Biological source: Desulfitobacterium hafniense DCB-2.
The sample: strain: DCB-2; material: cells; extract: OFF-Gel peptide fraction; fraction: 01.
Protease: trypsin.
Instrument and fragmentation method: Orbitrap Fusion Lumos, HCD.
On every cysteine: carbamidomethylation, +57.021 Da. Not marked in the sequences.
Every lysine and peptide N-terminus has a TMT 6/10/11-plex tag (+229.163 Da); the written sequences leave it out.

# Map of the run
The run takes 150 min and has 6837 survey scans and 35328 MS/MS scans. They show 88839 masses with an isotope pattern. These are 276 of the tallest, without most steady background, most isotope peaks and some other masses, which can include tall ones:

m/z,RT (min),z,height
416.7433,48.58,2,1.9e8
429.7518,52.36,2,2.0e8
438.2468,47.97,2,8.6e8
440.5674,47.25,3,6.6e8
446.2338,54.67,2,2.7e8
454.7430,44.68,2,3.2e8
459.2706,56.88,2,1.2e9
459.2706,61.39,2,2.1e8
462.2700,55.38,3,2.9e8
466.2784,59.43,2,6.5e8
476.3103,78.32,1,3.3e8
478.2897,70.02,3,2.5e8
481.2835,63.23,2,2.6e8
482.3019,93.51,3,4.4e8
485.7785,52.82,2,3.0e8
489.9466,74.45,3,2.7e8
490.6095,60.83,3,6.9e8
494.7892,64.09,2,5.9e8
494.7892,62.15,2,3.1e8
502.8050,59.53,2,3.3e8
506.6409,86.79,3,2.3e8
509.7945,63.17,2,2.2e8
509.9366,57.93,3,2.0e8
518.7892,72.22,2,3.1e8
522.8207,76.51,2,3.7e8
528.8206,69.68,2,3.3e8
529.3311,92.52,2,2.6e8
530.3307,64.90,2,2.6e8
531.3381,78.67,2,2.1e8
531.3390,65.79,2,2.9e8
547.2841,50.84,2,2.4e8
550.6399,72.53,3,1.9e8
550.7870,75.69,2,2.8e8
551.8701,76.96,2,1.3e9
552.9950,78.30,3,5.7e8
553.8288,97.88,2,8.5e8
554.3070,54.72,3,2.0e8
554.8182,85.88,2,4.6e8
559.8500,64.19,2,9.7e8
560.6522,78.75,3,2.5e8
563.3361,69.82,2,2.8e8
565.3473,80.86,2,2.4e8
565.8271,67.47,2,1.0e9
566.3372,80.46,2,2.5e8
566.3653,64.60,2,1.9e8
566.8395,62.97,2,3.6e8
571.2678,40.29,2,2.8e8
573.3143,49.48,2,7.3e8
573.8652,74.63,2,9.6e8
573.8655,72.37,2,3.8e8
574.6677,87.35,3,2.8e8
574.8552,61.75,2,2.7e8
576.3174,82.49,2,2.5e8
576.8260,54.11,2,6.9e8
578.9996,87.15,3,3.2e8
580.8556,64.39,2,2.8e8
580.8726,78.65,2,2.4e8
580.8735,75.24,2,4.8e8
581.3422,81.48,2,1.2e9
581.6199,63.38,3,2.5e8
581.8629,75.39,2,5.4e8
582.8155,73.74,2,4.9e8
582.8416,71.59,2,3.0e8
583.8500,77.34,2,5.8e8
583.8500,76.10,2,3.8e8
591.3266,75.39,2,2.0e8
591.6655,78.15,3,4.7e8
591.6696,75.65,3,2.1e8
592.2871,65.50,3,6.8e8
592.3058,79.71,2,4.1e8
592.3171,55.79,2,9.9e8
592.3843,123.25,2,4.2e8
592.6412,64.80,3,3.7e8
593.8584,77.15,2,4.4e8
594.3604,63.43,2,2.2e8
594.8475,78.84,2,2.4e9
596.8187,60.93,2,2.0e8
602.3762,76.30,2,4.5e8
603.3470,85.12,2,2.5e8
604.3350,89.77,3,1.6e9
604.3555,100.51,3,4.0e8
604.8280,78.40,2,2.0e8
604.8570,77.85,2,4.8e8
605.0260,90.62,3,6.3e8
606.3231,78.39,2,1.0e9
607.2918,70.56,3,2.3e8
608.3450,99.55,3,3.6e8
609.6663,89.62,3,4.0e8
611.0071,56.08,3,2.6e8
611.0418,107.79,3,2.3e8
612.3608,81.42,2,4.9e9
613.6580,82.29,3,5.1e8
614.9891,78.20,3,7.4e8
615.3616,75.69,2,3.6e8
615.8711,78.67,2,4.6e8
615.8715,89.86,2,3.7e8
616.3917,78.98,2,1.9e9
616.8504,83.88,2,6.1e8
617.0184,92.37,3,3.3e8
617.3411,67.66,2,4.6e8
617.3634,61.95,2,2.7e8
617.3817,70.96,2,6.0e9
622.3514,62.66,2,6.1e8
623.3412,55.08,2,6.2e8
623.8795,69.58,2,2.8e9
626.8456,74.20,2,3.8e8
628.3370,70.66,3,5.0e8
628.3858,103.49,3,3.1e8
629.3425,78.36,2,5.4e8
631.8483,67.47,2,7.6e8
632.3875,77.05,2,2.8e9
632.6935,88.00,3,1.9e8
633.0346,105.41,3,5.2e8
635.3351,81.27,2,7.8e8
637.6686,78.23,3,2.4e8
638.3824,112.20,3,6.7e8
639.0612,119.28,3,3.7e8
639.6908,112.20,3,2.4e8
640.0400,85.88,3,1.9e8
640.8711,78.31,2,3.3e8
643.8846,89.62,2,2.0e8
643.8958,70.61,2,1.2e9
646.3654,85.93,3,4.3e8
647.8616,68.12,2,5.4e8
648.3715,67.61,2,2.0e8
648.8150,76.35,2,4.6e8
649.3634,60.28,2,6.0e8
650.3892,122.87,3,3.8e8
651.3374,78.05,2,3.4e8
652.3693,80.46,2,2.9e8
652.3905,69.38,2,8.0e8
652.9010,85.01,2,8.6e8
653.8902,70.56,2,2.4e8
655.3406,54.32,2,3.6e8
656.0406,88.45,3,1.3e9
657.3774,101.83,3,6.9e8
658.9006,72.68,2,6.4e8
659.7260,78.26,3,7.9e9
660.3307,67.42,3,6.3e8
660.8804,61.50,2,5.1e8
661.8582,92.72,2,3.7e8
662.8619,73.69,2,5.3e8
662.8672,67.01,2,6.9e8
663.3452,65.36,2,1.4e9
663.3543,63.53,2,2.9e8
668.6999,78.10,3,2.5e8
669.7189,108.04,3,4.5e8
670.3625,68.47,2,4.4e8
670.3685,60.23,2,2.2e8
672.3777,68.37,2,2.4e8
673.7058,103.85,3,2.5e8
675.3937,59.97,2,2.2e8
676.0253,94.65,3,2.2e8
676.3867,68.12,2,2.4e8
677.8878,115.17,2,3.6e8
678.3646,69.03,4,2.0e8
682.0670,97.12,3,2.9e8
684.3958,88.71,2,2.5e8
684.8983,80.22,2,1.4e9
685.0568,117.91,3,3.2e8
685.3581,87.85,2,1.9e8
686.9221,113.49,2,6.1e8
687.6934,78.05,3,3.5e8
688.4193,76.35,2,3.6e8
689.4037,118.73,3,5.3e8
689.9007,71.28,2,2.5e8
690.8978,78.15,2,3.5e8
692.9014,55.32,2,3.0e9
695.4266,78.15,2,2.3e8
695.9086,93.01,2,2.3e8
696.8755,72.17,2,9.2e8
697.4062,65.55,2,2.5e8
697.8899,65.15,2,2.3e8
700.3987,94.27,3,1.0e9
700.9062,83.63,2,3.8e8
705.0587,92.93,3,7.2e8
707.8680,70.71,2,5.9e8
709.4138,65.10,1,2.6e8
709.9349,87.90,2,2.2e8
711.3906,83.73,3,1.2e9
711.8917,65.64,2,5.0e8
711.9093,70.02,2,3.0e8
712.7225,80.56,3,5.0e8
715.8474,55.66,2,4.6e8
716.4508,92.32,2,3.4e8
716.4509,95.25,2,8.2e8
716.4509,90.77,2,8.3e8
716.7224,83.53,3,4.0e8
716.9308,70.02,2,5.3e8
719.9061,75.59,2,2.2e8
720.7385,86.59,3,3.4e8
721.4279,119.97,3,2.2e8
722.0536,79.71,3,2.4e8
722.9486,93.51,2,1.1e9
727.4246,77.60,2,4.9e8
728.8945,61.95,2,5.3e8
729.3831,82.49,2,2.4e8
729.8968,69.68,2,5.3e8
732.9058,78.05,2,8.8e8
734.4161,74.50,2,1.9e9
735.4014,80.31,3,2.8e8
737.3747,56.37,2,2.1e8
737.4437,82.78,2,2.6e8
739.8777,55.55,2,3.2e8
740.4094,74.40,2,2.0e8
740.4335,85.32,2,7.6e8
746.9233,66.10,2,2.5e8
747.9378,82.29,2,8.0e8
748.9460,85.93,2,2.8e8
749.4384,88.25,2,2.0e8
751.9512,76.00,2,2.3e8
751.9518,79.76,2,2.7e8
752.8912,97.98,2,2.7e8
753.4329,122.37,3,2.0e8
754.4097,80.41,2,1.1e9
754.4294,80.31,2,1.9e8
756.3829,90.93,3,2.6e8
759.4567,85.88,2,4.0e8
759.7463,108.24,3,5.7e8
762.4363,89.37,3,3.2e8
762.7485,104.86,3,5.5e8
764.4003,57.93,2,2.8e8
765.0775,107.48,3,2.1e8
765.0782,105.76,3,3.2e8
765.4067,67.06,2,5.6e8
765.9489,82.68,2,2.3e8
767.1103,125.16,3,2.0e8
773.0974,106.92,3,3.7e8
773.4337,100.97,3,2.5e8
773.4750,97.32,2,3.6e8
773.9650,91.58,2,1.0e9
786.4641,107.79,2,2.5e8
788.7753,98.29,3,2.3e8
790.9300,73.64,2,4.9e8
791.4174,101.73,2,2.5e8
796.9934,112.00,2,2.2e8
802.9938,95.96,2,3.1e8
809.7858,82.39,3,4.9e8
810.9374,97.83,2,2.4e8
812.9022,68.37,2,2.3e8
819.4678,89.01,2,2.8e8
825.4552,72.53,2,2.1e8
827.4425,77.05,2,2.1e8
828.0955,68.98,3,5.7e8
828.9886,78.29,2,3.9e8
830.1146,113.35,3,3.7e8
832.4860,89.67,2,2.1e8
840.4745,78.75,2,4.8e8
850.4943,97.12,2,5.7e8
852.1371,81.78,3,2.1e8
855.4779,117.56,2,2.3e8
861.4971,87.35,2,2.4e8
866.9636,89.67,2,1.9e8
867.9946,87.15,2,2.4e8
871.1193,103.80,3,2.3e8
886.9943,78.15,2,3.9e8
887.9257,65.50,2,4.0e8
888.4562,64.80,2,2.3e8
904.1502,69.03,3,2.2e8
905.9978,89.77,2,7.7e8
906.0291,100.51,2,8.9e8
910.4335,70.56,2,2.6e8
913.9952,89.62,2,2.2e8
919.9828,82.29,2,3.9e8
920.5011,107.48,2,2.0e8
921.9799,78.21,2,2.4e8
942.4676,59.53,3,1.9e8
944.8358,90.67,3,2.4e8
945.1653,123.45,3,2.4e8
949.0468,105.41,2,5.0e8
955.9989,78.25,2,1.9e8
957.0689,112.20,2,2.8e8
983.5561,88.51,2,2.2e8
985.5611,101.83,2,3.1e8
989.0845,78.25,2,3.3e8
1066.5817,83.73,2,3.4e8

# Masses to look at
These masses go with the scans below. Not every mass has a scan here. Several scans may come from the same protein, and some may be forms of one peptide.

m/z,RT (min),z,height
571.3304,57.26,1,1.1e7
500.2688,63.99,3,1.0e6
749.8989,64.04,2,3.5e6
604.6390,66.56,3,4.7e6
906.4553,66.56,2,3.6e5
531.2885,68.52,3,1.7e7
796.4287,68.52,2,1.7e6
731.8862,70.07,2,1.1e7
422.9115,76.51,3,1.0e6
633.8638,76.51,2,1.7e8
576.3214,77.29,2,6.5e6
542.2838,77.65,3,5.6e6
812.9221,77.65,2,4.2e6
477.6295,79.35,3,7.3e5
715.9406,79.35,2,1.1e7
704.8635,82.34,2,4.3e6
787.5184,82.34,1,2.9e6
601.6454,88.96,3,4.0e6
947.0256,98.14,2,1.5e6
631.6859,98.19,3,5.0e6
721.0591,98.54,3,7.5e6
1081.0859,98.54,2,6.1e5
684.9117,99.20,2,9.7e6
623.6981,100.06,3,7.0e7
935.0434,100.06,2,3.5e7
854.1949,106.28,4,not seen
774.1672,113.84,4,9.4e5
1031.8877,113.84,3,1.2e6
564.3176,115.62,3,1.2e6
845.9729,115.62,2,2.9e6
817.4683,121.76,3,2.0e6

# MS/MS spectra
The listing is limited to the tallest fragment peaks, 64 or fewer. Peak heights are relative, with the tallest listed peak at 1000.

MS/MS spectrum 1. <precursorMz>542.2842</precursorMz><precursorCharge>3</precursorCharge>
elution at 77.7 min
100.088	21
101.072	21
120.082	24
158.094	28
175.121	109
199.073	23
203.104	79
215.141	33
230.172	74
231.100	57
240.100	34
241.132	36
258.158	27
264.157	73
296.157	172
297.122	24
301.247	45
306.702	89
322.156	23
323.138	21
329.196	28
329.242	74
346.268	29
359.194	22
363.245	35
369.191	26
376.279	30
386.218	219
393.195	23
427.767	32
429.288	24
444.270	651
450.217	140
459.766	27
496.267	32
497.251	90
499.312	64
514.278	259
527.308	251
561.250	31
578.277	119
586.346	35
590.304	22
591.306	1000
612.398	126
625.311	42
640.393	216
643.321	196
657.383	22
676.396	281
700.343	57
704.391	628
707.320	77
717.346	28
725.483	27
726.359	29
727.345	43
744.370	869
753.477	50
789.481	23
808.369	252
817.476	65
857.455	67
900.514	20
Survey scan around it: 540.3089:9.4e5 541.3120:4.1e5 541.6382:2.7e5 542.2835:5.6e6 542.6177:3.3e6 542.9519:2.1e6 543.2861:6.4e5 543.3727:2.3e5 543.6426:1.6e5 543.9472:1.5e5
ID: VDM(ox)LITEQGAM(ox)R
How sure: 99%
Fragment assignments: y1 +R 175.121, y2 +M(ox) 322.156, y3 +A 393.195, y4 +G 450.217, y5 +Q 578.277, y6 +E 707.320, y7 +T 808.369, b1 +V 329.242, b2 +D 444.270, b3 +M(ox) 591.306, b4 +L 704.391, b5 +I 817.476, y1-NH3 158.094, y2-CH4SO 258.158, y3-CH4SO 329.196, y4-CH4SO 386.218, y5-CH4SO 514.278, y5-NH3 561.250, y6-CH4SO 643.321, y7-CH4SO 744.370, y8-CH4SO 857.455, b3-CH4SO 527.308, b4-CH4SO 640.393, b5-CH4SO 753.477, b6-H2O 900.514, a1 301.247, a4 676.396, a5 789.481, int TE-CO 203.104, int IT 215.141, int TE 231.100, imm(Q) 101.072, cleaved tag 230.172

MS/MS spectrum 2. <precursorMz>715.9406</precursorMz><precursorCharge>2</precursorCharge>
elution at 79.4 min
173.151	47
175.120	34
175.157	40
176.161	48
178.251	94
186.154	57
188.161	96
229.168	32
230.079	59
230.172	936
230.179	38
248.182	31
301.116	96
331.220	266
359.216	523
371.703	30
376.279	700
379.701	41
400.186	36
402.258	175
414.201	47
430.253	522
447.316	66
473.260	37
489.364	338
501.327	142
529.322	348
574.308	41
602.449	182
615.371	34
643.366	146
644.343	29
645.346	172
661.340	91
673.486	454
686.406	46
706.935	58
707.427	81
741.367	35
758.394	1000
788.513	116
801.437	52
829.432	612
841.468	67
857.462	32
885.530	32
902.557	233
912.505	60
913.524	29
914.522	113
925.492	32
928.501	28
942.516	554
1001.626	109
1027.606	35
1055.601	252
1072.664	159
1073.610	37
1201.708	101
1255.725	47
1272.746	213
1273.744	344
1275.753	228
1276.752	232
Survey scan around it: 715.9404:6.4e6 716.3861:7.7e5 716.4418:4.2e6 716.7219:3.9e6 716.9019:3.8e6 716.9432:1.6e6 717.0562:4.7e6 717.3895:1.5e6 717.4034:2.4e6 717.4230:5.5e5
ID: EAVNDALIK
How sure: 99%
Fragment assignments: y1 +K 376.279, y2 +I 489.364, y3 +L 602.449, y4 +A 673.486, y5 +D 788.513, y6 +N 902.557, y7 +V 1001.626, y8 +A 1072.664, b1 +E 359.216, b2 +A 430.253, b3 +V 529.322, b4 +N 643.366, b5 +D 758.394, b6 +A 829.432, b7 +L 942.516, b8 +I 1055.601, y6-NH3 885.530, b5-NH3 741.367, b7-NH3 925.492, a1 331.220, a2 402.258, a3 501.327, a4 615.371, a6 801.437, a7 914.522, a8 1027.606, precursor-H2O^2 706.935, precursor-NH3^2 707.427, int ND 230.079, int NDA 301.116, int AVND 400.186, int NDAL 414.201, cleaved tag 230.172

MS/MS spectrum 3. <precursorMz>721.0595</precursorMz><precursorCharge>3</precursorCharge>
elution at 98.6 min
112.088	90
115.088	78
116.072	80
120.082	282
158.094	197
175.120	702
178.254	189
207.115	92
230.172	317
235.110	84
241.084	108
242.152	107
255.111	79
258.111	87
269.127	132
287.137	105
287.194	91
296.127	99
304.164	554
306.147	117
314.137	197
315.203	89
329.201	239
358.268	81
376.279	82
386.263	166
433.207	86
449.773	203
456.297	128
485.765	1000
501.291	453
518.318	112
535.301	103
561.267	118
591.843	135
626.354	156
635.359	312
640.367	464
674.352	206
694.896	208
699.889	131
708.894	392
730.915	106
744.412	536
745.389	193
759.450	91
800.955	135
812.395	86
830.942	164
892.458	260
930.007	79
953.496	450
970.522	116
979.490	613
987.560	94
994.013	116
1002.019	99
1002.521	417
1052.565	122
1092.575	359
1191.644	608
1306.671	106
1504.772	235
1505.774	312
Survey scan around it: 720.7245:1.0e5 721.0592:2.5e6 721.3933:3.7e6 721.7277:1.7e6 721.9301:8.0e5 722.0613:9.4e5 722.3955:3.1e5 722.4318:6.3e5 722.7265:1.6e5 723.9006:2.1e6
ID: GVDRPTDVLSFALQEER
How sure: 99%
Fragment assignments: y1 +R 175.120, y2 +E 304.164, y3 +E 433.207, y4 +Q 561.267, y5 +L 674.352, y6 +A 745.389, y7 +F 892.458, y8 +S 979.490, y9 +L 1092.575, y10 +V 1191.644, y11 +D 1306.671, y13 +PT 1504.772, y14^2 +R 830.942, b1 +G 287.194, b2 +V 386.263, b3 +D 501.291, b4^2 +R 329.201, b7 +PTD 970.522, b7^2 485.765, b8^2 +V 535.301, b9^2 +L 591.843, b10^2 +S 635.359, b11^2 +F 708.894, b12^2 +A 744.412, b13^2 +L 800.955, y1-NH3 158.094, y2-NH3 287.137, b4-NH3 640.367, b7-NH3 953.496, b8-NH3 1052.565, b10-H2O^2 626.354, b11-H2O^2 699.889, a2 358.268, int SF-CO 207.115, int SF 235.110, int LQ 242.152, int QE 258.111, int PTD-H2O 296.127, int SFA 306.147, int PTD 314.137, imm(R-NH3) 112.088, imm(F) 120.082, cleaved tag 230.172, y13 13C 1505.774

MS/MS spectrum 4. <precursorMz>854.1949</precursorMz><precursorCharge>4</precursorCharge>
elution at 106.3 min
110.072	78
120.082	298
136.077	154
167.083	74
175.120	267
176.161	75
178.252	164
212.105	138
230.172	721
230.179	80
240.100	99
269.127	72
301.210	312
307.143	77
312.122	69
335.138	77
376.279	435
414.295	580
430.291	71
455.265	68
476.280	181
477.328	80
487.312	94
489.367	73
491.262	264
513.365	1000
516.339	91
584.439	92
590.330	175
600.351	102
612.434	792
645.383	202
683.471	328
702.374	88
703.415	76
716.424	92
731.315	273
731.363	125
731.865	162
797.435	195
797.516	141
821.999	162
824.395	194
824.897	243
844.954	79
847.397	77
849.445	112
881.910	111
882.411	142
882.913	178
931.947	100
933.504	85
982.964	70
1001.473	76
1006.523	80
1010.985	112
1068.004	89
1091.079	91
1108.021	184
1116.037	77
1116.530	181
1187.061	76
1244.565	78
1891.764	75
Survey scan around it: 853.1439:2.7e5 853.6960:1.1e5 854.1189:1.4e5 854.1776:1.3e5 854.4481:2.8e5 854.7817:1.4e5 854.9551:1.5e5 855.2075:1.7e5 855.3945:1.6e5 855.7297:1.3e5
ID: no confident match

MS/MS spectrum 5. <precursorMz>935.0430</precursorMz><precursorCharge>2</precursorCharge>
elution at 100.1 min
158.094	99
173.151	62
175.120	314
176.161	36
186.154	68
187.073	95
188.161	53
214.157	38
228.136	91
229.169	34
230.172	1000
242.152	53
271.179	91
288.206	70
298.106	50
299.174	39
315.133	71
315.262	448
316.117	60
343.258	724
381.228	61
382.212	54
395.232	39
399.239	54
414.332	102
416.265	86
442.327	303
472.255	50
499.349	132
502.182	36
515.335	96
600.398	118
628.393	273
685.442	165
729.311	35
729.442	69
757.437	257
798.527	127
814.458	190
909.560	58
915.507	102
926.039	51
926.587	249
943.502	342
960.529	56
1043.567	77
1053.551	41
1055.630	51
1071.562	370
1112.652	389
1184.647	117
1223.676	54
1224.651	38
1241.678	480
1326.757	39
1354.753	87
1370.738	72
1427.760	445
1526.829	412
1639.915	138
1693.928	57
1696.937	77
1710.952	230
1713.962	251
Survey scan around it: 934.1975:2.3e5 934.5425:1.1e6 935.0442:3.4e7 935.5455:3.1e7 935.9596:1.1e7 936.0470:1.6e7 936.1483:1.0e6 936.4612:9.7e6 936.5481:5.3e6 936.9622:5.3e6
ID: LVGEEGEQLGIVQLR
How sure: 99%
Fragment assignments: y1 +R 175.120, y2 +L 288.206, y3 +Q 416.265, y4 +V 515.335, y6 +GI 685.442, y7 +L 798.527, y8 +Q 926.587, y9 +E 1055.630, y10 +G 1112.652, y12 +EE 1370.738, y13 +G 1427.760, y14 +V 1526.829, b1 +L 343.258, b2 +V 442.327, b3 +G 499.349, b4 +E 628.393, b5 +E 757.437, b6 +G 814.458, b7 +E 943.502, b8 +Q 1071.562, b9 +L 1184.647, b10 +G 1241.678, b11 +I 1354.753, y1-NH3 158.094, y2-NH3 271.179, y3-NH3 399.239, y8-NH3 909.560, y11-H2O 1223.676, b8-H2O 1053.551, b10-NH3 1224.651, a1 315.262, a2 414.332, a4 600.398, a5 729.442, a7 915.507, a8 1043.567, a11 1326.757, precursor-H2O^2 926.039, int GE 187.073, int QL-CO 214.157, int VQ 228.136, int QL 242.152, int GEE-H2O 298.106, int QLG 299.174, int GEQ 315.133, int GEE 316.117, cleaved tag 230.172

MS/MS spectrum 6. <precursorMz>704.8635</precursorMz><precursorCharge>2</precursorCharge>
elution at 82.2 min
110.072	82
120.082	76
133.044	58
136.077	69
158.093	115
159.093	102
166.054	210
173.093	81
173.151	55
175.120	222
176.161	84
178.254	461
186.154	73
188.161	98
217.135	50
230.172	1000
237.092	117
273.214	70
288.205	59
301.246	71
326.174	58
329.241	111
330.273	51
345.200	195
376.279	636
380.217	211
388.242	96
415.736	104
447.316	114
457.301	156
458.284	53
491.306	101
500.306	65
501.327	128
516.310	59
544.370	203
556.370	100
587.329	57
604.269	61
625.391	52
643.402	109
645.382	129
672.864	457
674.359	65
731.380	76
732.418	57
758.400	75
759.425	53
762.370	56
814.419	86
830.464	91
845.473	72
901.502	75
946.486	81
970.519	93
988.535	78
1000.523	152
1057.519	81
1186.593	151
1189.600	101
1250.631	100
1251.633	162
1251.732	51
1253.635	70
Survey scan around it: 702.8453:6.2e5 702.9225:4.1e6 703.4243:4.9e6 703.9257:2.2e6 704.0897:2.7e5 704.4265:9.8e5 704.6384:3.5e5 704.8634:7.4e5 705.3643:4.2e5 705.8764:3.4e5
ID: DIESGM(ox)WGIR
How sure: 90%
Fragment assignments: y1 +R 175.120, y2 +I 288.205, b1 +D 345.200, b2 +I 458.284, b3 +E 587.329, b4 +S 674.359, b5 +G 731.380, y1-NH3 158.093, y7-CH4SO 758.400, y9-CH4SO 1000.523, b6-CH4SO 814.419, b8-CH4SO 1057.519, precursor-CH4SO^2 672.864, imm(W) 159.093, cleaved tag 230.172

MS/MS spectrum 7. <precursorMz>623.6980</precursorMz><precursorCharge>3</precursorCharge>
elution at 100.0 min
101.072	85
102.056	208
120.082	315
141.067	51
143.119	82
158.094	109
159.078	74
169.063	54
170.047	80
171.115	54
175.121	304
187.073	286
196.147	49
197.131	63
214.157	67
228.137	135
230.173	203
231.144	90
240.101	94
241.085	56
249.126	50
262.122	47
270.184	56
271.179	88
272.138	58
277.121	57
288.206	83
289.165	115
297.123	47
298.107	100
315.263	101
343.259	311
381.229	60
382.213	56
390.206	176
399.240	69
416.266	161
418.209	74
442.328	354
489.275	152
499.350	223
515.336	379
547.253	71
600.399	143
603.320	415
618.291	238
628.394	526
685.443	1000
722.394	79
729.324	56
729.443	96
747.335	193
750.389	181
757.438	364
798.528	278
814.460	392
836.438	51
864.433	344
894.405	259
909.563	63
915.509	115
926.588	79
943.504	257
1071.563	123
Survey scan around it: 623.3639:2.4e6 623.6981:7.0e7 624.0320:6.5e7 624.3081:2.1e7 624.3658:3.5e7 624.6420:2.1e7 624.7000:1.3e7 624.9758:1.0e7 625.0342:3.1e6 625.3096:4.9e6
The same neutral mass as scan 5, in a different charge state and at about the same time. Shared peaks include scan 5's b8, y1, y2, y3, y4, y6, y7 and y8.
ID: LVGEEGEQLGIVQLR
How sure: 99%
Fragment assignments: y1 +R 175.121, y2 +L 288.206, y3 +Q 416.266, y4 +V 515.336, y6 +GI 685.443, y7 +L 798.528, y8 +Q 926.588, b1 +L 343.259, b2 +V 442.328, b3 +G 499.350, b4 +E 628.394, b5 +E 757.438, b6 +G 814.460, b7 +E 943.504, b8 +Q 1071.563, y1-NH3 158.094, y2-NH3 271.179, y3-NH3 399.240, y8-NH3 909.563, a1 315.263, a4 600.399, a5 729.443, a7 915.509, int LG-CO 143.119, int GE-CO 159.078, int GE-H2O 169.063, int LG 171.115, int GE 187.073, int VQ 228.137, int GIV 270.184, imm(Q) 101.072, imm(E) 102.056, cleaved tag 230.173

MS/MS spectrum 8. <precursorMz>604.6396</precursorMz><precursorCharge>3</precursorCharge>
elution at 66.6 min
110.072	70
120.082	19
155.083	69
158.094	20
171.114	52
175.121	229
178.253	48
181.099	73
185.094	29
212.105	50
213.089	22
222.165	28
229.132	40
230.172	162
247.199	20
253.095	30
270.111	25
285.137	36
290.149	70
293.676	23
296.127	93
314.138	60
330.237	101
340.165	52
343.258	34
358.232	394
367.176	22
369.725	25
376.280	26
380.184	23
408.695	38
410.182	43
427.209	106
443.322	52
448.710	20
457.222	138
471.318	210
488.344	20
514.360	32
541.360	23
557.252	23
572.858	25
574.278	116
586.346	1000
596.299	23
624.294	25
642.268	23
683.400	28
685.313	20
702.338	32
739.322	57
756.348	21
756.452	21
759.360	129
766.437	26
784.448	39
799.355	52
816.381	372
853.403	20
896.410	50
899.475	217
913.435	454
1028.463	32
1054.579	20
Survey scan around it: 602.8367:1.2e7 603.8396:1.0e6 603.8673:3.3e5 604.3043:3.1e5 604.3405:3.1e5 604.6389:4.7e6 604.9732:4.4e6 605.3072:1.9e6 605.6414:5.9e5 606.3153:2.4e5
ID: QIDPTDPGGQFHDR
How sure: 99%
Fragment assignments: y1 +R 175.121, y2 +D 290.149, y3 +H 427.209, y4 +F 574.278, y5 +Q 702.338, y6 +G 759.360, y6^2 380.184, y7 +G 816.381, y7^2 408.695, y8 +P 913.435, y8^2 457.222, y9 +D 1028.463, b1 +Q 358.232, b2 +I 471.318, b3 +D 586.346, b4 +P 683.400, b5 +T 784.448, b6 +D 899.475, y1-NH3 158.094, y3-NH3 410.182, y4-NH3 557.252, y5-NH3 685.313, y7-NH3 799.355, y8-NH3 896.410, y8-NH3^2 448.710, b5-H2O 766.437, a1 330.237, a2 443.322, a5 756.452, int PG 155.083, int DP-CO 185.094, int PGG 212.105, int DP 213.089, int HD 253.095, int DPG 270.111, int FH 285.137, int DPT-H2O 296.127, int DPT 314.138, int PGGQ 340.165, int PGGQFH 624.294, imm(H) 110.072, imm(F) 120.082, cleaved tag 230.172

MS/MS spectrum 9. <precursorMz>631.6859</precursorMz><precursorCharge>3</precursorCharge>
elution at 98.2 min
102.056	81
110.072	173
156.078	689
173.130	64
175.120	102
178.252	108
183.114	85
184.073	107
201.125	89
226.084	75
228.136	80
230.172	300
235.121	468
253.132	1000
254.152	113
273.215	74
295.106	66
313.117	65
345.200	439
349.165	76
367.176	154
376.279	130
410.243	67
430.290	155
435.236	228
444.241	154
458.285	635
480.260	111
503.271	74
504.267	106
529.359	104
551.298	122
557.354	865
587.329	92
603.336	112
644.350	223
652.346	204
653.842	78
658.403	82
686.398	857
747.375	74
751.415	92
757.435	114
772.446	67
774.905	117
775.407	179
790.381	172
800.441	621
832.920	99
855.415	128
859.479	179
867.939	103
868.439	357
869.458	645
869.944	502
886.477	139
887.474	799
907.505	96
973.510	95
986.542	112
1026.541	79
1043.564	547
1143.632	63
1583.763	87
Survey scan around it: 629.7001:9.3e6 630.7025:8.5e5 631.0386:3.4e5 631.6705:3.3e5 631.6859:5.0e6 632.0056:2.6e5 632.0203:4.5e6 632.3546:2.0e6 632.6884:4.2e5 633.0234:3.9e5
ID: DLVENSVGVVTAINPH
How sure: 99%
Fragment assignments: y1 +H 156.078, y2 +P 253.132, y3 +N 367.176, y4 +I 480.260, y5 +A 551.298, y6 +T 652.346, y7 +V 751.415, y9 +GV 907.505, b1 +D 345.200, b2 +L 458.285, b3 +V 557.354, b4 +E 686.398, b5 +N 800.441, b6 +S 887.474, b7 +V 986.542, b8 +G 1043.564, y2-H2O 235.121, y3-H2O 349.165, b6-H2O 869.458, b8-NH3 1026.541, a2 430.290, a3 529.359, a4 658.403, a5 772.446, a6 859.479, int VT-CO 173.130, int VT-H2O 183.114, int VT 201.125, int IN 228.136, imm(E) 102.056, imm(H) 110.072, cleaved tag 230.172

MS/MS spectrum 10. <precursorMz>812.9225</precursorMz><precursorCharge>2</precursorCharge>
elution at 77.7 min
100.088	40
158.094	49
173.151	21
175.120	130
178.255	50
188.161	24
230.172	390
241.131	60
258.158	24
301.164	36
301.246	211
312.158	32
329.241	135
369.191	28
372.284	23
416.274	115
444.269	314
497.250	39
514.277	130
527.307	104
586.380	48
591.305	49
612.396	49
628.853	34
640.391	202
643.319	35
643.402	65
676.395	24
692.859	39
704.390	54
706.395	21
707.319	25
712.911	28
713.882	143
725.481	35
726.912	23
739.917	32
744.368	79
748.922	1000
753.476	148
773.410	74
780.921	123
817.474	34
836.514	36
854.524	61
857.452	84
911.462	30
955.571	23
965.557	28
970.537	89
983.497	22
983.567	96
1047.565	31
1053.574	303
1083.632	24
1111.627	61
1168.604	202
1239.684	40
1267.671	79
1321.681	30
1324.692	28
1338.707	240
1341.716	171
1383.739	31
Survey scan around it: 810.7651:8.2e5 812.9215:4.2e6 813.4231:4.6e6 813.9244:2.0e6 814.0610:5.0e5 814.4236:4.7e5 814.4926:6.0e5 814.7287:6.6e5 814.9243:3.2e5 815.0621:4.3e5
Same neutral mass as scan 1, in a different charge state and at about the same time. Recurring here: that scan's b1, b2, b3, b4, b5, y1 and y6.
ID: VDM(ox)LITEQGAM(ox)R
How sure: 99%
Fragment assignments: y1 +R 175.120, y6 707.319, b1 +V 329.241, b2 +D 444.269, b3 +M(ox) 591.305, b4 +L 704.390, b5 +I 817.474, b7 +TE 1047.565, y1-NH3 158.094, y2-CH4SO 258.158, y5-CH4SO 514.277, y6-CH4SO 643.319, y7-CH4SO 744.368, y8-CH4SO 857.452, y9-CH4SO 970.537, b3-CH4SO 527.307, b4-CH4SO 640.391, b5-CH4SO 753.476, b6-CH4SO 854.524, b7-CH4SO 983.567, b8-CH4SO 1111.627, b10-CH4SO 1239.684, a1 301.246, a2 416.274, a4 676.395, precursor-CH4SO^2 780.921, cleaved tag 230.172

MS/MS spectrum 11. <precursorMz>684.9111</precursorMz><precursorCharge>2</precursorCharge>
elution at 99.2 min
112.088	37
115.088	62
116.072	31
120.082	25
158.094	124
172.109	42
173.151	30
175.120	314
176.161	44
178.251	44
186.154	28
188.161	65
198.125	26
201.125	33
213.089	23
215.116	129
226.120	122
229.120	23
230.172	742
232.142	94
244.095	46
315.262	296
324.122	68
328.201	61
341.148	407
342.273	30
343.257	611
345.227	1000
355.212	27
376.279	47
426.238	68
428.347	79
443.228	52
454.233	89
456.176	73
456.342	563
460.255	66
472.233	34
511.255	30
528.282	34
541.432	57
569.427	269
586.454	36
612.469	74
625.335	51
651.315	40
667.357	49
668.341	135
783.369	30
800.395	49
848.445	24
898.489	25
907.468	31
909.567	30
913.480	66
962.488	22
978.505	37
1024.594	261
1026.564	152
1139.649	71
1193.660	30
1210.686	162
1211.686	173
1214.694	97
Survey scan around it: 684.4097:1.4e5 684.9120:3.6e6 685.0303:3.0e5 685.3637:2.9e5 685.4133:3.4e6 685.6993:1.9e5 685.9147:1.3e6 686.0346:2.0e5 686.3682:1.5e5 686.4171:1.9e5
ID: IILM(ox)GINHGR
How sure: 35%
Fragment assignments: y1 +R 175.120, y2 +G 232.142, y7 800.395, y8 +L 913.480, y9 +I 1026.564, b1 +I 343.257, b2 +I 456.342, b3 +L 569.427, y1-NH3 158.094, y2-NH3 215.116, y7-NH3 783.369, a1 315.262, a2 428.347, a3 541.432, imm(R-NH3) 112.088, cleaved tag 230.172

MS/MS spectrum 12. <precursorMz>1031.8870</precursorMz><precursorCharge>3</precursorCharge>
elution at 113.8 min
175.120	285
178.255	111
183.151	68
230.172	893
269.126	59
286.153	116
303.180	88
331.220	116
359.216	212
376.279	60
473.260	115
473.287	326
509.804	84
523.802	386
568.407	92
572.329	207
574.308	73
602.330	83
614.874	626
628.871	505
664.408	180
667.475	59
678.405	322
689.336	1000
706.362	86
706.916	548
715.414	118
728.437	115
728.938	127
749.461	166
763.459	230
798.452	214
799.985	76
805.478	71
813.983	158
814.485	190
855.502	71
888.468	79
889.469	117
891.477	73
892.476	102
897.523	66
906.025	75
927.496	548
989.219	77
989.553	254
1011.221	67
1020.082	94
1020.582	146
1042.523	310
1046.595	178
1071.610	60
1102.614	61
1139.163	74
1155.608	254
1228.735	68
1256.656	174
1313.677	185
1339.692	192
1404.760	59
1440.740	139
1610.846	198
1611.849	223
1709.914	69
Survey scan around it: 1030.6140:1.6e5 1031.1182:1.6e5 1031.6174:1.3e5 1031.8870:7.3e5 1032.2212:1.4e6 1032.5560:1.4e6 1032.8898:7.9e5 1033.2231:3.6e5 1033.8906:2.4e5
ID: ENTDKPIVGLTM(ox)TIDEM(ox)LEAVQR
How sure: 99%
Fragment assignments: y1 +R 175.120, y2 +Q 303.180, y4 +AV 473.287, y5 +E 602.330, y6 +L 715.414, b1 +E 359.216, b2 +N 473.260, b3 +T 574.308, b4 +D 689.336, b5 +K 1046.595, b5^2 523.802, b6^2 +P 572.329, b7^2 +I 628.871, b8^2 +V 678.405, b9^2 +G 706.916, b10^2 +L 763.459, b11^2 +T 813.983, y2-NH3 286.153, y7-CH4SO 798.452, y8-CH4SO 927.496, y9-CH4SO 1042.523, y10-CH4SO 1155.608, y11-CH4SO 1256.656, a1 331.220, int KPI 568.407, int KPIV 667.475, cleaved tag 230.172, b11^2 13C 814.485

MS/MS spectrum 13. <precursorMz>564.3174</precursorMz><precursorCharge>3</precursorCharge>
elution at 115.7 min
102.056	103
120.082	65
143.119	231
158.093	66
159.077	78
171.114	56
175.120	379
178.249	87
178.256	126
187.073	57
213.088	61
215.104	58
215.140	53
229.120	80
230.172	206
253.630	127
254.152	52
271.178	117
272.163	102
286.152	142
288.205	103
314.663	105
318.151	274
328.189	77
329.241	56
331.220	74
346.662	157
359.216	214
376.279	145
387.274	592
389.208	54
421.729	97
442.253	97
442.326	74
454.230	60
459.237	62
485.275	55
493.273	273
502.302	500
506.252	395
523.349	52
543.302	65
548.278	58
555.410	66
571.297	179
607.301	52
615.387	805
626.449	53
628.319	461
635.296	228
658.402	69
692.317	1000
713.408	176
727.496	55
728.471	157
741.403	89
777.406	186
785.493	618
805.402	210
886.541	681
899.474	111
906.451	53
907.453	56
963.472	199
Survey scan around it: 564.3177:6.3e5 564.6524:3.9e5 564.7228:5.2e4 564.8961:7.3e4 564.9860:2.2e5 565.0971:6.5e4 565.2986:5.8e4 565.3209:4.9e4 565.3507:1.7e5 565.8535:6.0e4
ID: EM(ox)EGITGILDVLR
How sure: 99%
Fragment assignments: y1 +R 175.120, y2 +L 288.205, y3 +V 387.274, y4 +D 502.302, y5 +L 615.387, y6 +I 728.471, y7 +G 785.493, y8 +T 886.541, b1 +E 359.216, b2 +M(ox) 506.252, b3 +E 635.296, b4 +G 692.317, b5 +I 805.402, b6 +T 906.451, b7 +G 963.472, y1-NH3 158.093, y2-NH3 271.178, y4-NH3 485.275, b2-CH4SO 442.253, b3-CH4SO 571.297, b4-CH4SO 628.319, b5-CH4SO 741.403, b7-CH4SO 899.474, a1 331.220, a3 607.301, a5 777.406, int GI-CO 143.119, int TG 159.077, int GI 171.114, int EG 187.073, int DV 215.104, int IT 215.140, int LD 229.120, int GIT-H2O 254.152, int GIT 272.163, int LDV 328.189, imm(E) 102.056, cleaved tag 230.172, b6 13C 907.453

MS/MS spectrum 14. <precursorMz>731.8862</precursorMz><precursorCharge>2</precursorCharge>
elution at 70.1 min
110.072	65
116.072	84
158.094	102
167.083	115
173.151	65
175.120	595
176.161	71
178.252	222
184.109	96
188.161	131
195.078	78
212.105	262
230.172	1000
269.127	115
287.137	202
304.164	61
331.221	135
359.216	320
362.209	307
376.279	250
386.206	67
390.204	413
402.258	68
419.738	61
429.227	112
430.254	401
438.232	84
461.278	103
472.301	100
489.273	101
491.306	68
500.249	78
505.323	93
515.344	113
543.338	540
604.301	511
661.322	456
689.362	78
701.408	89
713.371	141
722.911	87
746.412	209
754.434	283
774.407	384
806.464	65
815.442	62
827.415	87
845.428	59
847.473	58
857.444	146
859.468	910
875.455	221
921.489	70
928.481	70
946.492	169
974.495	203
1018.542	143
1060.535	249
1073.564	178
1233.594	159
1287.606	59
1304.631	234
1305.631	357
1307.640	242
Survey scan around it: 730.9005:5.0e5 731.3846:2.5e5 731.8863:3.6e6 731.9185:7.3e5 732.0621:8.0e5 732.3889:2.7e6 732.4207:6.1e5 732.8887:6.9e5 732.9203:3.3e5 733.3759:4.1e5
ID: CVDGITANVER
How sure: 99%
Fragment assignments: y1 +R 175.120, y2 +E 304.164, y6 689.362, y8 +GI 859.468, y9 +D 974.495, y10 +V 1073.564, b1 +C 390.204, b2 +V 489.273, b3 +D 604.301, b4 +G 661.322, b5 +I 774.407, b6 +T 875.455, b7 +A 946.492, b8 +N 1060.535, y1-NH3 158.094, y2-NH3 287.137, y3-NH3 386.206, y4-NH3 500.249, b6-H2O 857.444, b7-H2O 928.481, a1 362.209, a2 461.278, a5 746.412, cleaved tag 230.172

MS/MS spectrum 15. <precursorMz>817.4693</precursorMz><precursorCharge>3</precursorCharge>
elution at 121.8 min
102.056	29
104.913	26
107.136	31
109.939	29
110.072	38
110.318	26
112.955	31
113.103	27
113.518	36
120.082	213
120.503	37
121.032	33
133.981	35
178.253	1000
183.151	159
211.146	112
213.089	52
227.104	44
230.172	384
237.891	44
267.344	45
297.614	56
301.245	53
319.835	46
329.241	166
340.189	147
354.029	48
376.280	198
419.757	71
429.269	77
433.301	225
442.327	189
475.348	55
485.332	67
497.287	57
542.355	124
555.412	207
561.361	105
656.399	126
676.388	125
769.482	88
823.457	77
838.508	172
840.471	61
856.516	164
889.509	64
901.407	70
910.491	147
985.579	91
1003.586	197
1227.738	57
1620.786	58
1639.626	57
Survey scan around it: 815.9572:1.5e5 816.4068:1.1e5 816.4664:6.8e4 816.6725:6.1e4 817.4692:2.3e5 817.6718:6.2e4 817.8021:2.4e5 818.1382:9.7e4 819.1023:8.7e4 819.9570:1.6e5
ID: QALNLSFPIEVVSFDQGK
How sure: 99%
Fragment assignments: y1 +K 376.280, y2 +G 433.301, y3 +Q 561.361, y4 +D 676.388, y5 +F 823.457, y6 +S 910.491, b2 +QA 429.269, b3 +L 542.355, b4 +N 656.399, b5 +L 769.482, b6 +S 856.516, b7 +F 1003.586, b6-H2O 838.508, b7-H2O 985.579, int PIE 340.189, imm(E) 102.056, imm(F) 120.082, cleaved tag 230.172

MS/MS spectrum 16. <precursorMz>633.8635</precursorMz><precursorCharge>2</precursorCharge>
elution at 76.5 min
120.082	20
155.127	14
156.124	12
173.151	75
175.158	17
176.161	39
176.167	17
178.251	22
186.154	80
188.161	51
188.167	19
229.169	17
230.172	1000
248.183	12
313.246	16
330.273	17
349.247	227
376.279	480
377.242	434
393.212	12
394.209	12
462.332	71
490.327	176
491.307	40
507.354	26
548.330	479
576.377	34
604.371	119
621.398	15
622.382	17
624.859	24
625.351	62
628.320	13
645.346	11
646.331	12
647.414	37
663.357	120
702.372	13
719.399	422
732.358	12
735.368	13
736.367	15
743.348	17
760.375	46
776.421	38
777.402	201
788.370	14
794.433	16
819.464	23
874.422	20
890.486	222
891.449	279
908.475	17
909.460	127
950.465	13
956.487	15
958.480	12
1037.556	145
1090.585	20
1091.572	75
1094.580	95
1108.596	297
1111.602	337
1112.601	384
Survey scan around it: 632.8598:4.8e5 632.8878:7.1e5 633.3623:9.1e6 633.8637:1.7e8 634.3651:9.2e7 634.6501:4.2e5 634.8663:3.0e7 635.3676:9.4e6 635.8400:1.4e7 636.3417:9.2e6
ID: FLNDGDK
How sure: 99%
Fragment assignments: y1 +K 376.279, y2 +D 491.307, y3 +G 548.330, y4 +D 663.357, y5 +N 777.402, y6 +L 890.486, b1 +F 377.242, b2 +L 490.327, b3 +N 604.371, b4 +D 719.399, b5 +G 776.421, b6 +D 891.449, y4-H2O 645.346, y4-NH3 646.331, y5-NH3 760.375, b4-NH3 702.372, b6-NH3 874.422, a1 349.247, a2 462.332, a3 576.377, precursor-H2O^2 624.859, precursor-NH3^2 625.351, imm(F) 120.082, cleaved tag 230.172

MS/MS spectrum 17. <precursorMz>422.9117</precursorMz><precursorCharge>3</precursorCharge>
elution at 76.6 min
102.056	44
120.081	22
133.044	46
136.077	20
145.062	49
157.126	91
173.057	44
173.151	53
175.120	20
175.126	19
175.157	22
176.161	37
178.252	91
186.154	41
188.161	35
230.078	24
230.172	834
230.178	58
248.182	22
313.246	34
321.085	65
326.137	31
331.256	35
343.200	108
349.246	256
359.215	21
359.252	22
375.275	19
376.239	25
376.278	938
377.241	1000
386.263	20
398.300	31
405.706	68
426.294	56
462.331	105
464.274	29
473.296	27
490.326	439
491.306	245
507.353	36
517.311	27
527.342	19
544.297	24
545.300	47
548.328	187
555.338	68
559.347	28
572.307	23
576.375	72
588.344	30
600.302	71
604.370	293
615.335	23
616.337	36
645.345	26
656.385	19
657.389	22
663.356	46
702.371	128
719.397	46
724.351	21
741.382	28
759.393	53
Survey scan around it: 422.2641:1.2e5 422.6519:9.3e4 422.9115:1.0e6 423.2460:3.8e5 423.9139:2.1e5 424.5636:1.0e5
Same neutral mass as scan 16, at another charge and at about the same time. Recurring here: that scan's b1, b2, b3, b4, y1, y2, y3 and y4.
ID: FLNDGDK
How sure: 99%
Fragment assignments: y1 +K 376.278, y2 +D 491.306, y3 +G 548.328, y4 +D 663.356, b1 +F 377.241, b2 +L 490.326, b3 +N 604.370, b4 +D 719.397, y1-NH3 359.252, y2-H2O 473.296, y4-H2O 645.345, b4-NH3 702.371, b5-NH3 759.393, a1 349.246, a2 462.331, a3 576.375, int DG-CO 145.062, int DG 173.057, int ND 230.078, imm(F) 120.081, cleaved tag 230.172

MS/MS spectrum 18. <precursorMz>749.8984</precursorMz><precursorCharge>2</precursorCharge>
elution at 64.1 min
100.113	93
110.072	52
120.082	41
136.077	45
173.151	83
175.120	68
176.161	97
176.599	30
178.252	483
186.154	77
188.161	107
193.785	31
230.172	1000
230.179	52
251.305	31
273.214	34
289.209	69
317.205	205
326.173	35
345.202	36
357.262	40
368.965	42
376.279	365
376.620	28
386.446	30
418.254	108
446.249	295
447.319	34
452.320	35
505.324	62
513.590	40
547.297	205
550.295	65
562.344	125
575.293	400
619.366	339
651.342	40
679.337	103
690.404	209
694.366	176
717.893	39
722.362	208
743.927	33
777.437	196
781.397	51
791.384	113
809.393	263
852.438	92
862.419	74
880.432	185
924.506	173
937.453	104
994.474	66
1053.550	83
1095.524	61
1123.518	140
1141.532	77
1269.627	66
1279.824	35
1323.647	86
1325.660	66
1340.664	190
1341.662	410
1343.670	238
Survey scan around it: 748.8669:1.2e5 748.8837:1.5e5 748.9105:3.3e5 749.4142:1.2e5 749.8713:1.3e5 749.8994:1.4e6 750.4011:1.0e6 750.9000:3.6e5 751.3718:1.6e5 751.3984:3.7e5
ID: SEEFSAGGEK
How sure: 99%
Fragment assignments: y1 +K 376.279, y2 +E 505.324, y3 +G 562.344, y4 +G 619.366, y5 +A 690.404, y6 +S 777.437, y7 +F 924.506, y8 +E 1053.550, b1 +S 317.205, b2 +E 446.249, b3 +E 575.293, b4 +F 722.362, b5 +S 809.393, b6 +A 880.432, b7 +G 937.453, b8 +G 994.474, b9 +E 1123.518, b5-H2O 791.384, b6-H2O 862.419, a1 289.209, a2 418.254, a3 547.297, a4 694.366, a5 781.397, a6 852.438, a9 1095.524, imm(F) 120.082, cleaved tag 230.172

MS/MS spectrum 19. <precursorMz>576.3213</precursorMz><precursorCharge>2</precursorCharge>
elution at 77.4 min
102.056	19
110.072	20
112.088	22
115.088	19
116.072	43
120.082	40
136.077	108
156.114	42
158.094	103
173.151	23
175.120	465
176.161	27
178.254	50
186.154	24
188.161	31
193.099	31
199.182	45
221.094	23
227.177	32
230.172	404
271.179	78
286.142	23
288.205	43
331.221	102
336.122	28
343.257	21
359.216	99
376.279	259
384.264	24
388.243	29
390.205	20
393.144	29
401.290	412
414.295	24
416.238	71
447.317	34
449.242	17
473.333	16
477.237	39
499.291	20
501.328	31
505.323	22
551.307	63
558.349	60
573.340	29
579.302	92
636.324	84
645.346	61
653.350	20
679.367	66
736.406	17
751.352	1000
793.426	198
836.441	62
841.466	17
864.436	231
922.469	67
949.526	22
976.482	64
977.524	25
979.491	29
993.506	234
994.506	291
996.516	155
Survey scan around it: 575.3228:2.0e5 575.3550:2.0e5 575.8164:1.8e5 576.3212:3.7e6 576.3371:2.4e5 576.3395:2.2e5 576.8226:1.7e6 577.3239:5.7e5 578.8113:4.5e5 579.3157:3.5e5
ID: EGYGDLLR
How sure: 99%
Fragment assignments: y1 +R 175.120, y2 +L 288.205, y3 +L 401.290, y5 +GD 573.340, y6 +Y 736.406, y7 +G 793.426, b1 +E 359.216, b2 +G 416.238, b3 +Y 579.302, b4 +G 636.324, b5 +D 751.352, b6 +L 864.436, b7 +L 977.524, y1-NH3 158.094, y2-NH3 271.179, y3-NH3 384.264, y4-NH3 499.291, a1 331.221, a2 388.243, a3 551.307, a6 836.441, a7 949.526, int GY-CO 193.099, int LL-CO 199.182, int GY 221.094, int LL 227.177, int GDL 286.142, int YGD 336.122, int GYGD 393.144, imm(E) 102.056, imm(R-NH3) 112.088, imm(Y) 136.077, cleaved tag 230.172

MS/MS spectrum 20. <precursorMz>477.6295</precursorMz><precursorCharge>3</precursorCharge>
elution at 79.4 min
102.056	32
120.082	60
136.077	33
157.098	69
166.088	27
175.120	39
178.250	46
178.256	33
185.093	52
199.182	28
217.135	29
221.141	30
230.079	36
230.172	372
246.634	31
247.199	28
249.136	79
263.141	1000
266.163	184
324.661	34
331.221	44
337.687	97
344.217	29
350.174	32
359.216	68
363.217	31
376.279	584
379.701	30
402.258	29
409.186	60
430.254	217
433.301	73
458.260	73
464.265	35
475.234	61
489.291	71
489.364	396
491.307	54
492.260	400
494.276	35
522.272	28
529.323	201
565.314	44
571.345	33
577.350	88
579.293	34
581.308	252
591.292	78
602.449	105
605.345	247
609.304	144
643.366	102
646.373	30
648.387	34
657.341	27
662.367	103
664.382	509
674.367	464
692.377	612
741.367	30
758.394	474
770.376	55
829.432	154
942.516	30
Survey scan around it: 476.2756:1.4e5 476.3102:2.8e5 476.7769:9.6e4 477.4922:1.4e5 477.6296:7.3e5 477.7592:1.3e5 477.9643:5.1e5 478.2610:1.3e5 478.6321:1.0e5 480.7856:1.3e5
Same neutral mass as scan 2, in a different charge state and at about the same time. The peaks in common include scan 2's b3, b4, b5, b6, b7, y1, y2 and y3.
ID: EAVNDALIK
How sure: 99%
Fragment assignments: y1 +K 376.279, y2 +I 489.364, y3 +L 602.449, b1 +E 359.216, b2 +A 430.254, b3 +V 529.323, b4 +N 643.366, b5 +D 758.394, b6 +A 829.432, b7 +L 942.516, b5-NH3 741.367, a1 331.221, a2 402.258, imm(E) 102.056, cleaved tag 230.172

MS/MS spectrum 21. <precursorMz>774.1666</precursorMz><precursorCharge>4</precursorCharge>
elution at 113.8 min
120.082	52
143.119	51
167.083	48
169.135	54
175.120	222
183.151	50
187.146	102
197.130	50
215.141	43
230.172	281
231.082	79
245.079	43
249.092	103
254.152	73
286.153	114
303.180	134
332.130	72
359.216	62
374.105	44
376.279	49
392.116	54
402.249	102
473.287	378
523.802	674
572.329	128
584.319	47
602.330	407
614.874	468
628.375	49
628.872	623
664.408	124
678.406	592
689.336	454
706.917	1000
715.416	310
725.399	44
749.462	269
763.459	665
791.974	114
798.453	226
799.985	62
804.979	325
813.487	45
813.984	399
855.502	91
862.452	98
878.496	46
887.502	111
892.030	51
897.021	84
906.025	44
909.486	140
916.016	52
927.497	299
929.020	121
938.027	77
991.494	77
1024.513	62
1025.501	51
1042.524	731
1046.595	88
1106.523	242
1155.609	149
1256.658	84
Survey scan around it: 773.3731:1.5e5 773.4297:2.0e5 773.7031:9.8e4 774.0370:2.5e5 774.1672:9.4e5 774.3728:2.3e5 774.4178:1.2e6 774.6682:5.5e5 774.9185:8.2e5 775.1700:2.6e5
The same neutral mass as scan 12, at another charge and at about the same time. The peaks in common include that scan's b9^2, b10^2, b11^2, y1, y2, y4, y5 and y6.
ID: ENTDKPIVGLTM(ox)TIDEM(ox)LEAVQR
How sure: 99%
Fragment assignments: y1 +R 175.120, y2 +Q 303.180, y3 +V 402.249, y4 +A 473.287, y5 +E 602.330, y6 +L 715.416, y7 +M(ox) 862.452, y8 +E 991.494, y9 +D 1106.523, b1 +E 359.216, b4 +NTD 689.336, b5 +K 1046.595, b5^2 523.802, b6^2 +P 572.329, b7^2 +I 628.872, b8^2 +V 678.406, b9^2 +G 706.917, b10^2 +L 763.459, b11^2 +T 813.984, b12^2 +M(ox) 887.502, b13^2 +T 938.027, y2-NH3 286.153, y5-H2O 584.319, y7-CH4SO 798.453, y8-CH4SO 927.497, y9-CH4SO 1042.524, y10-CH4SO 1155.609, y11-CH4SO 1256.658, b11-H2O^2 804.979, b12-H2O^2 878.496, b13-H2O^2 929.020, int LT-CO 187.146, int LT-H2O 197.130, int LT 215.141, int TM(ox)-H2O 231.082, int DE 245.079, int TM(ox) 249.092, int DEM(ox)-H2O 374.105, int DEM(ox) 392.116, cleaved tag 230.172

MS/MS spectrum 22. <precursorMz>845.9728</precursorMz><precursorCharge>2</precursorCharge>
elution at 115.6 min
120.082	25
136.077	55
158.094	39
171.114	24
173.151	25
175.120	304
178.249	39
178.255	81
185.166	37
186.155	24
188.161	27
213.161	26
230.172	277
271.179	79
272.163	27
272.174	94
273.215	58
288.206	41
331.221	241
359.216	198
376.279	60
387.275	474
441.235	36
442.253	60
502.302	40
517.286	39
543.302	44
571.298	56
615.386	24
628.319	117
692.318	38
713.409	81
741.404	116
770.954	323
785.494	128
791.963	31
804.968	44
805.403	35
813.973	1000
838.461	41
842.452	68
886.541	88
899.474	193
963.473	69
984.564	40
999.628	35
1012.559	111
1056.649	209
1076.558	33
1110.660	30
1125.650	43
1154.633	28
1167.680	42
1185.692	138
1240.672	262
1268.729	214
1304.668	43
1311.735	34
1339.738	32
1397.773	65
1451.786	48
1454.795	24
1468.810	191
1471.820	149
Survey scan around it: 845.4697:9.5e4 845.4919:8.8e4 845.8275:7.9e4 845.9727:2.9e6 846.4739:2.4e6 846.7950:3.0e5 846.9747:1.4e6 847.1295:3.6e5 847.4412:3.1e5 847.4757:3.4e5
The same neutral mass as scan 13, at another charge and at about the same time. The peaks in common include that scan's b7, y1, y2, y3, y4, y5, y7 and y8.
ID: EM(ox)EGITGILDVLR
How sure: 99%
Fragment assignments: y1 +R 175.120, y2 +L 288.206, y3 +V 387.275, y4 +D 502.302, y5 +L 615.386, y7 +GI 785.494, y8 +T 886.541, y9 +I 999.628, y10 +G 1056.649, y11 +E 1185.692, b1 +E 359.216, b4 +M(ox)EG 692.318, b5 +I 805.403, b7 +TG 963.473, b8 +I 1076.558, b10 +LD 1304.668, y1-NH3 158.094, y2-NH3 271.179, y11-H2O 1167.680, y12-CH4SO 1268.729, b2-CH4SO 442.253, b3-CH4SO 571.298, b4-CH4SO 628.319, b5-CH4SO 741.404, b6-CH4SO 842.452, b7-CH4SO 899.474, b8-CH4SO 1012.559, b9-CH4SO 1125.650, b10-CH4SO 1240.672, b11-CH4SO 1339.738, a1 331.221, precursor-CH4SO^2 813.973, int GIT 272.163, cleaved tag 230.172

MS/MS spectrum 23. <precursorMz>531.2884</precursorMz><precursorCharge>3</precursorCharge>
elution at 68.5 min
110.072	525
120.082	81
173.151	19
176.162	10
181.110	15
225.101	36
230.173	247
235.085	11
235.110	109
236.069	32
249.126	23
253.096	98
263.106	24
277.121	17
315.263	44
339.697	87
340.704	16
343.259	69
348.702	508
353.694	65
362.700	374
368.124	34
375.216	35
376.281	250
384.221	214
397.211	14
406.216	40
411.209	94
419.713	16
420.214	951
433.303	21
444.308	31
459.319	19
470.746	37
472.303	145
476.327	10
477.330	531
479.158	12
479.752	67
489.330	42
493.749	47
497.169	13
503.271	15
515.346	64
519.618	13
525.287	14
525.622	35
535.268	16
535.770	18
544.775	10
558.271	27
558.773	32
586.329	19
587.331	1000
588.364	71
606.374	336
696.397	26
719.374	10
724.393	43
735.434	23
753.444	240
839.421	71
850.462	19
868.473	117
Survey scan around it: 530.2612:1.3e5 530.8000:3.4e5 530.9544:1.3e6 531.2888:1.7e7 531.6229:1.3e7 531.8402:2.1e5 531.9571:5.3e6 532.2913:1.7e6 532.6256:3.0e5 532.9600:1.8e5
ID: IEDHDFETK
How sure: 99%
Fragment assignments: y1 +K 376.281, y2 +T 477.330, y3 +E 606.374, y4 +F 753.444, y5 +D 868.473, y6^2 +H 503.271, b1 +I 343.259, b2 +E 472.303, b3 +D 587.331, b4 +H 724.393, b4^2 362.700, b5 +D 839.421, b5^2 420.214, b6^2 +F 493.749, b7^2 +E 558.271, y2-H2O 459.319, y3-H2O 588.364, y4-H2O 735.434, y5-H2O 850.462, b4-H2O^2 353.694, b5-H2O^2 411.209, a1 315.263, a2 444.308, a4 696.397, precursor-H2O^3 525.287, int DH-CO 225.101, int DF-CO 235.110, int FE-CO 249.126, int DH 253.096, int DF 263.106, int FE 277.121, int DHD 368.124, int EDHD 497.169, imm(H) 110.072, imm(F) 120.082, cleaved tag 230.173, b7^2 13C 558.773

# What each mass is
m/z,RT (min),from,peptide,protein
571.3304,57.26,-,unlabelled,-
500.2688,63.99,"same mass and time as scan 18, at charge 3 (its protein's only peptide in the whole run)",SEEFSAGGEK,"Ferric uptake regulator, Fur family (B8FYV1) (rests on one peptide)"
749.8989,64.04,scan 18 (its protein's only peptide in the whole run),SEEFSAGGEK,"Ferric uptake regulator, Fur family (B8FYV1) (rests on one peptide)"
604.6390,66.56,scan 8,QIDPTDPGGQFHDR,msrA
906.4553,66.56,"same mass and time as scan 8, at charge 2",QIDPTDPGGQFHDR,msrA
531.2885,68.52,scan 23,IEDHDFETK,infC
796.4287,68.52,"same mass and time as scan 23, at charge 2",IEDHDFETK,infC
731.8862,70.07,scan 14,CVDGITANVER,Aspartate ammonia-lyase (B8FVF8)
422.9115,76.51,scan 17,FLNDGDK,infC
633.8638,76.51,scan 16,FLNDGDK,infC
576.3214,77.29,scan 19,EGYGDLLR,msrA
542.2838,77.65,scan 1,VDM(ox)LITEQGAM(ox)R,5-formyltetrahydrofolate cyclo-ligase (B8G2D3)
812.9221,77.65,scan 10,VDM(ox)LITEQGAM(ox)R,5-formyltetrahydrofolate cyclo-ligase (B8G2D3)
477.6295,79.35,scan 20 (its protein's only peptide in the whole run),EAVNDALIK,FMN-binding domain protein (B8FZT8) (rests on one peptide)
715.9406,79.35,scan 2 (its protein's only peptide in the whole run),EAVNDALIK,FMN-binding domain protein (B8FZT8) (rests on one peptide)
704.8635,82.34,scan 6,DIESGM(ox)WGIR,5-formyltetrahydrofolate cyclo-ligase (B8G2D3)
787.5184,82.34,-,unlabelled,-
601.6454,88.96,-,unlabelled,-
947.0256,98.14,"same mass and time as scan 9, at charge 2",DLVENSVGVVTAINPH,Aspartate ammonia-lyase (B8FVF8)
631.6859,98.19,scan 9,DLVENSVGVVTAINPH,Aspartate ammonia-lyase (B8FVF8)
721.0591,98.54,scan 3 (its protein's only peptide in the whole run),GVDRPTDVLSFALQEER,ybeY (rests on one peptide)
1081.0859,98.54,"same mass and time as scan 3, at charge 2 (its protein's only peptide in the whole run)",GVDRPTDVLSFALQEER,ybeY (rests on one peptide)
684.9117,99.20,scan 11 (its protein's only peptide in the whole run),IILM(ox)GINHGR (only a guess),"DUF2085 domain-containing protein (B8FPI8), if the peptide is right (rests on one peptide)"
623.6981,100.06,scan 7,LVGEEGEQLGIVQLR,infC
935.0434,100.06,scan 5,LVGEEGEQLGIVQLR,infC
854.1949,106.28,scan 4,unlabelled,-
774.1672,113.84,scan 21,ENTDKPIVGLTM(ox)TIDEM(ox)LEAVQR,Methyl-accepting chemotaxis sensory transducer (B8FXN6)
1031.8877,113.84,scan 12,ENTDKPIVGLTM(ox)TIDEM(ox)LEAVQR,Methyl-accepting chemotaxis sensory transducer (B8FXN6)
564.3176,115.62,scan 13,EM(ox)EGITGILDVLR,Methyl-accepting chemotaxis sensory transducer (B8FXN6)
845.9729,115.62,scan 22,EM(ox)EGITGILDVLR,Methyl-accepting chemotaxis sensory transducer (B8FXN6)
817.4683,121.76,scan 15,QALNLSFPIEVVSFDQGK,Methyl-accepting chemotaxis sensory transducer (B8FXN6)

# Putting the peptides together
- Scans 1, 6 and 10: 2 peptides of 5-formyltetrahydrofolate cyclo-ligase (Dhaf_1395, B8G2D3). These scans cover residues 101-110 and 184-195 of its 200 residues.
- Scans 5, 7, 16, 17 and 23: 3 peptides of Translation initiation factor IF-3 (infC, B8FZK0). These scans cover residues 45-59, 121-129 and 136-142 of its 198 residues.
- Scans 8 and 19: 2 peptides of Multifunctional fusion protein (msrA, B8FW60). These scans cover residues 83-96 and 309-316 of its 320 residues.
- Scans 9 and 14: 2 peptides of Aspartate ammonia-lyase (Dhaf_4355, B8FVF8). These scans cover residues 383-393 and 396-411 of its 474 residues.
- Scans 12, 13, 15, 21 and 22: 3 peptides of Methyl-accepting chemotaxis sensory transducer (Dhaf_4636, B8FXN6). These scans cover residues 22-39, 63-85 and 243-255 of its 356 residues.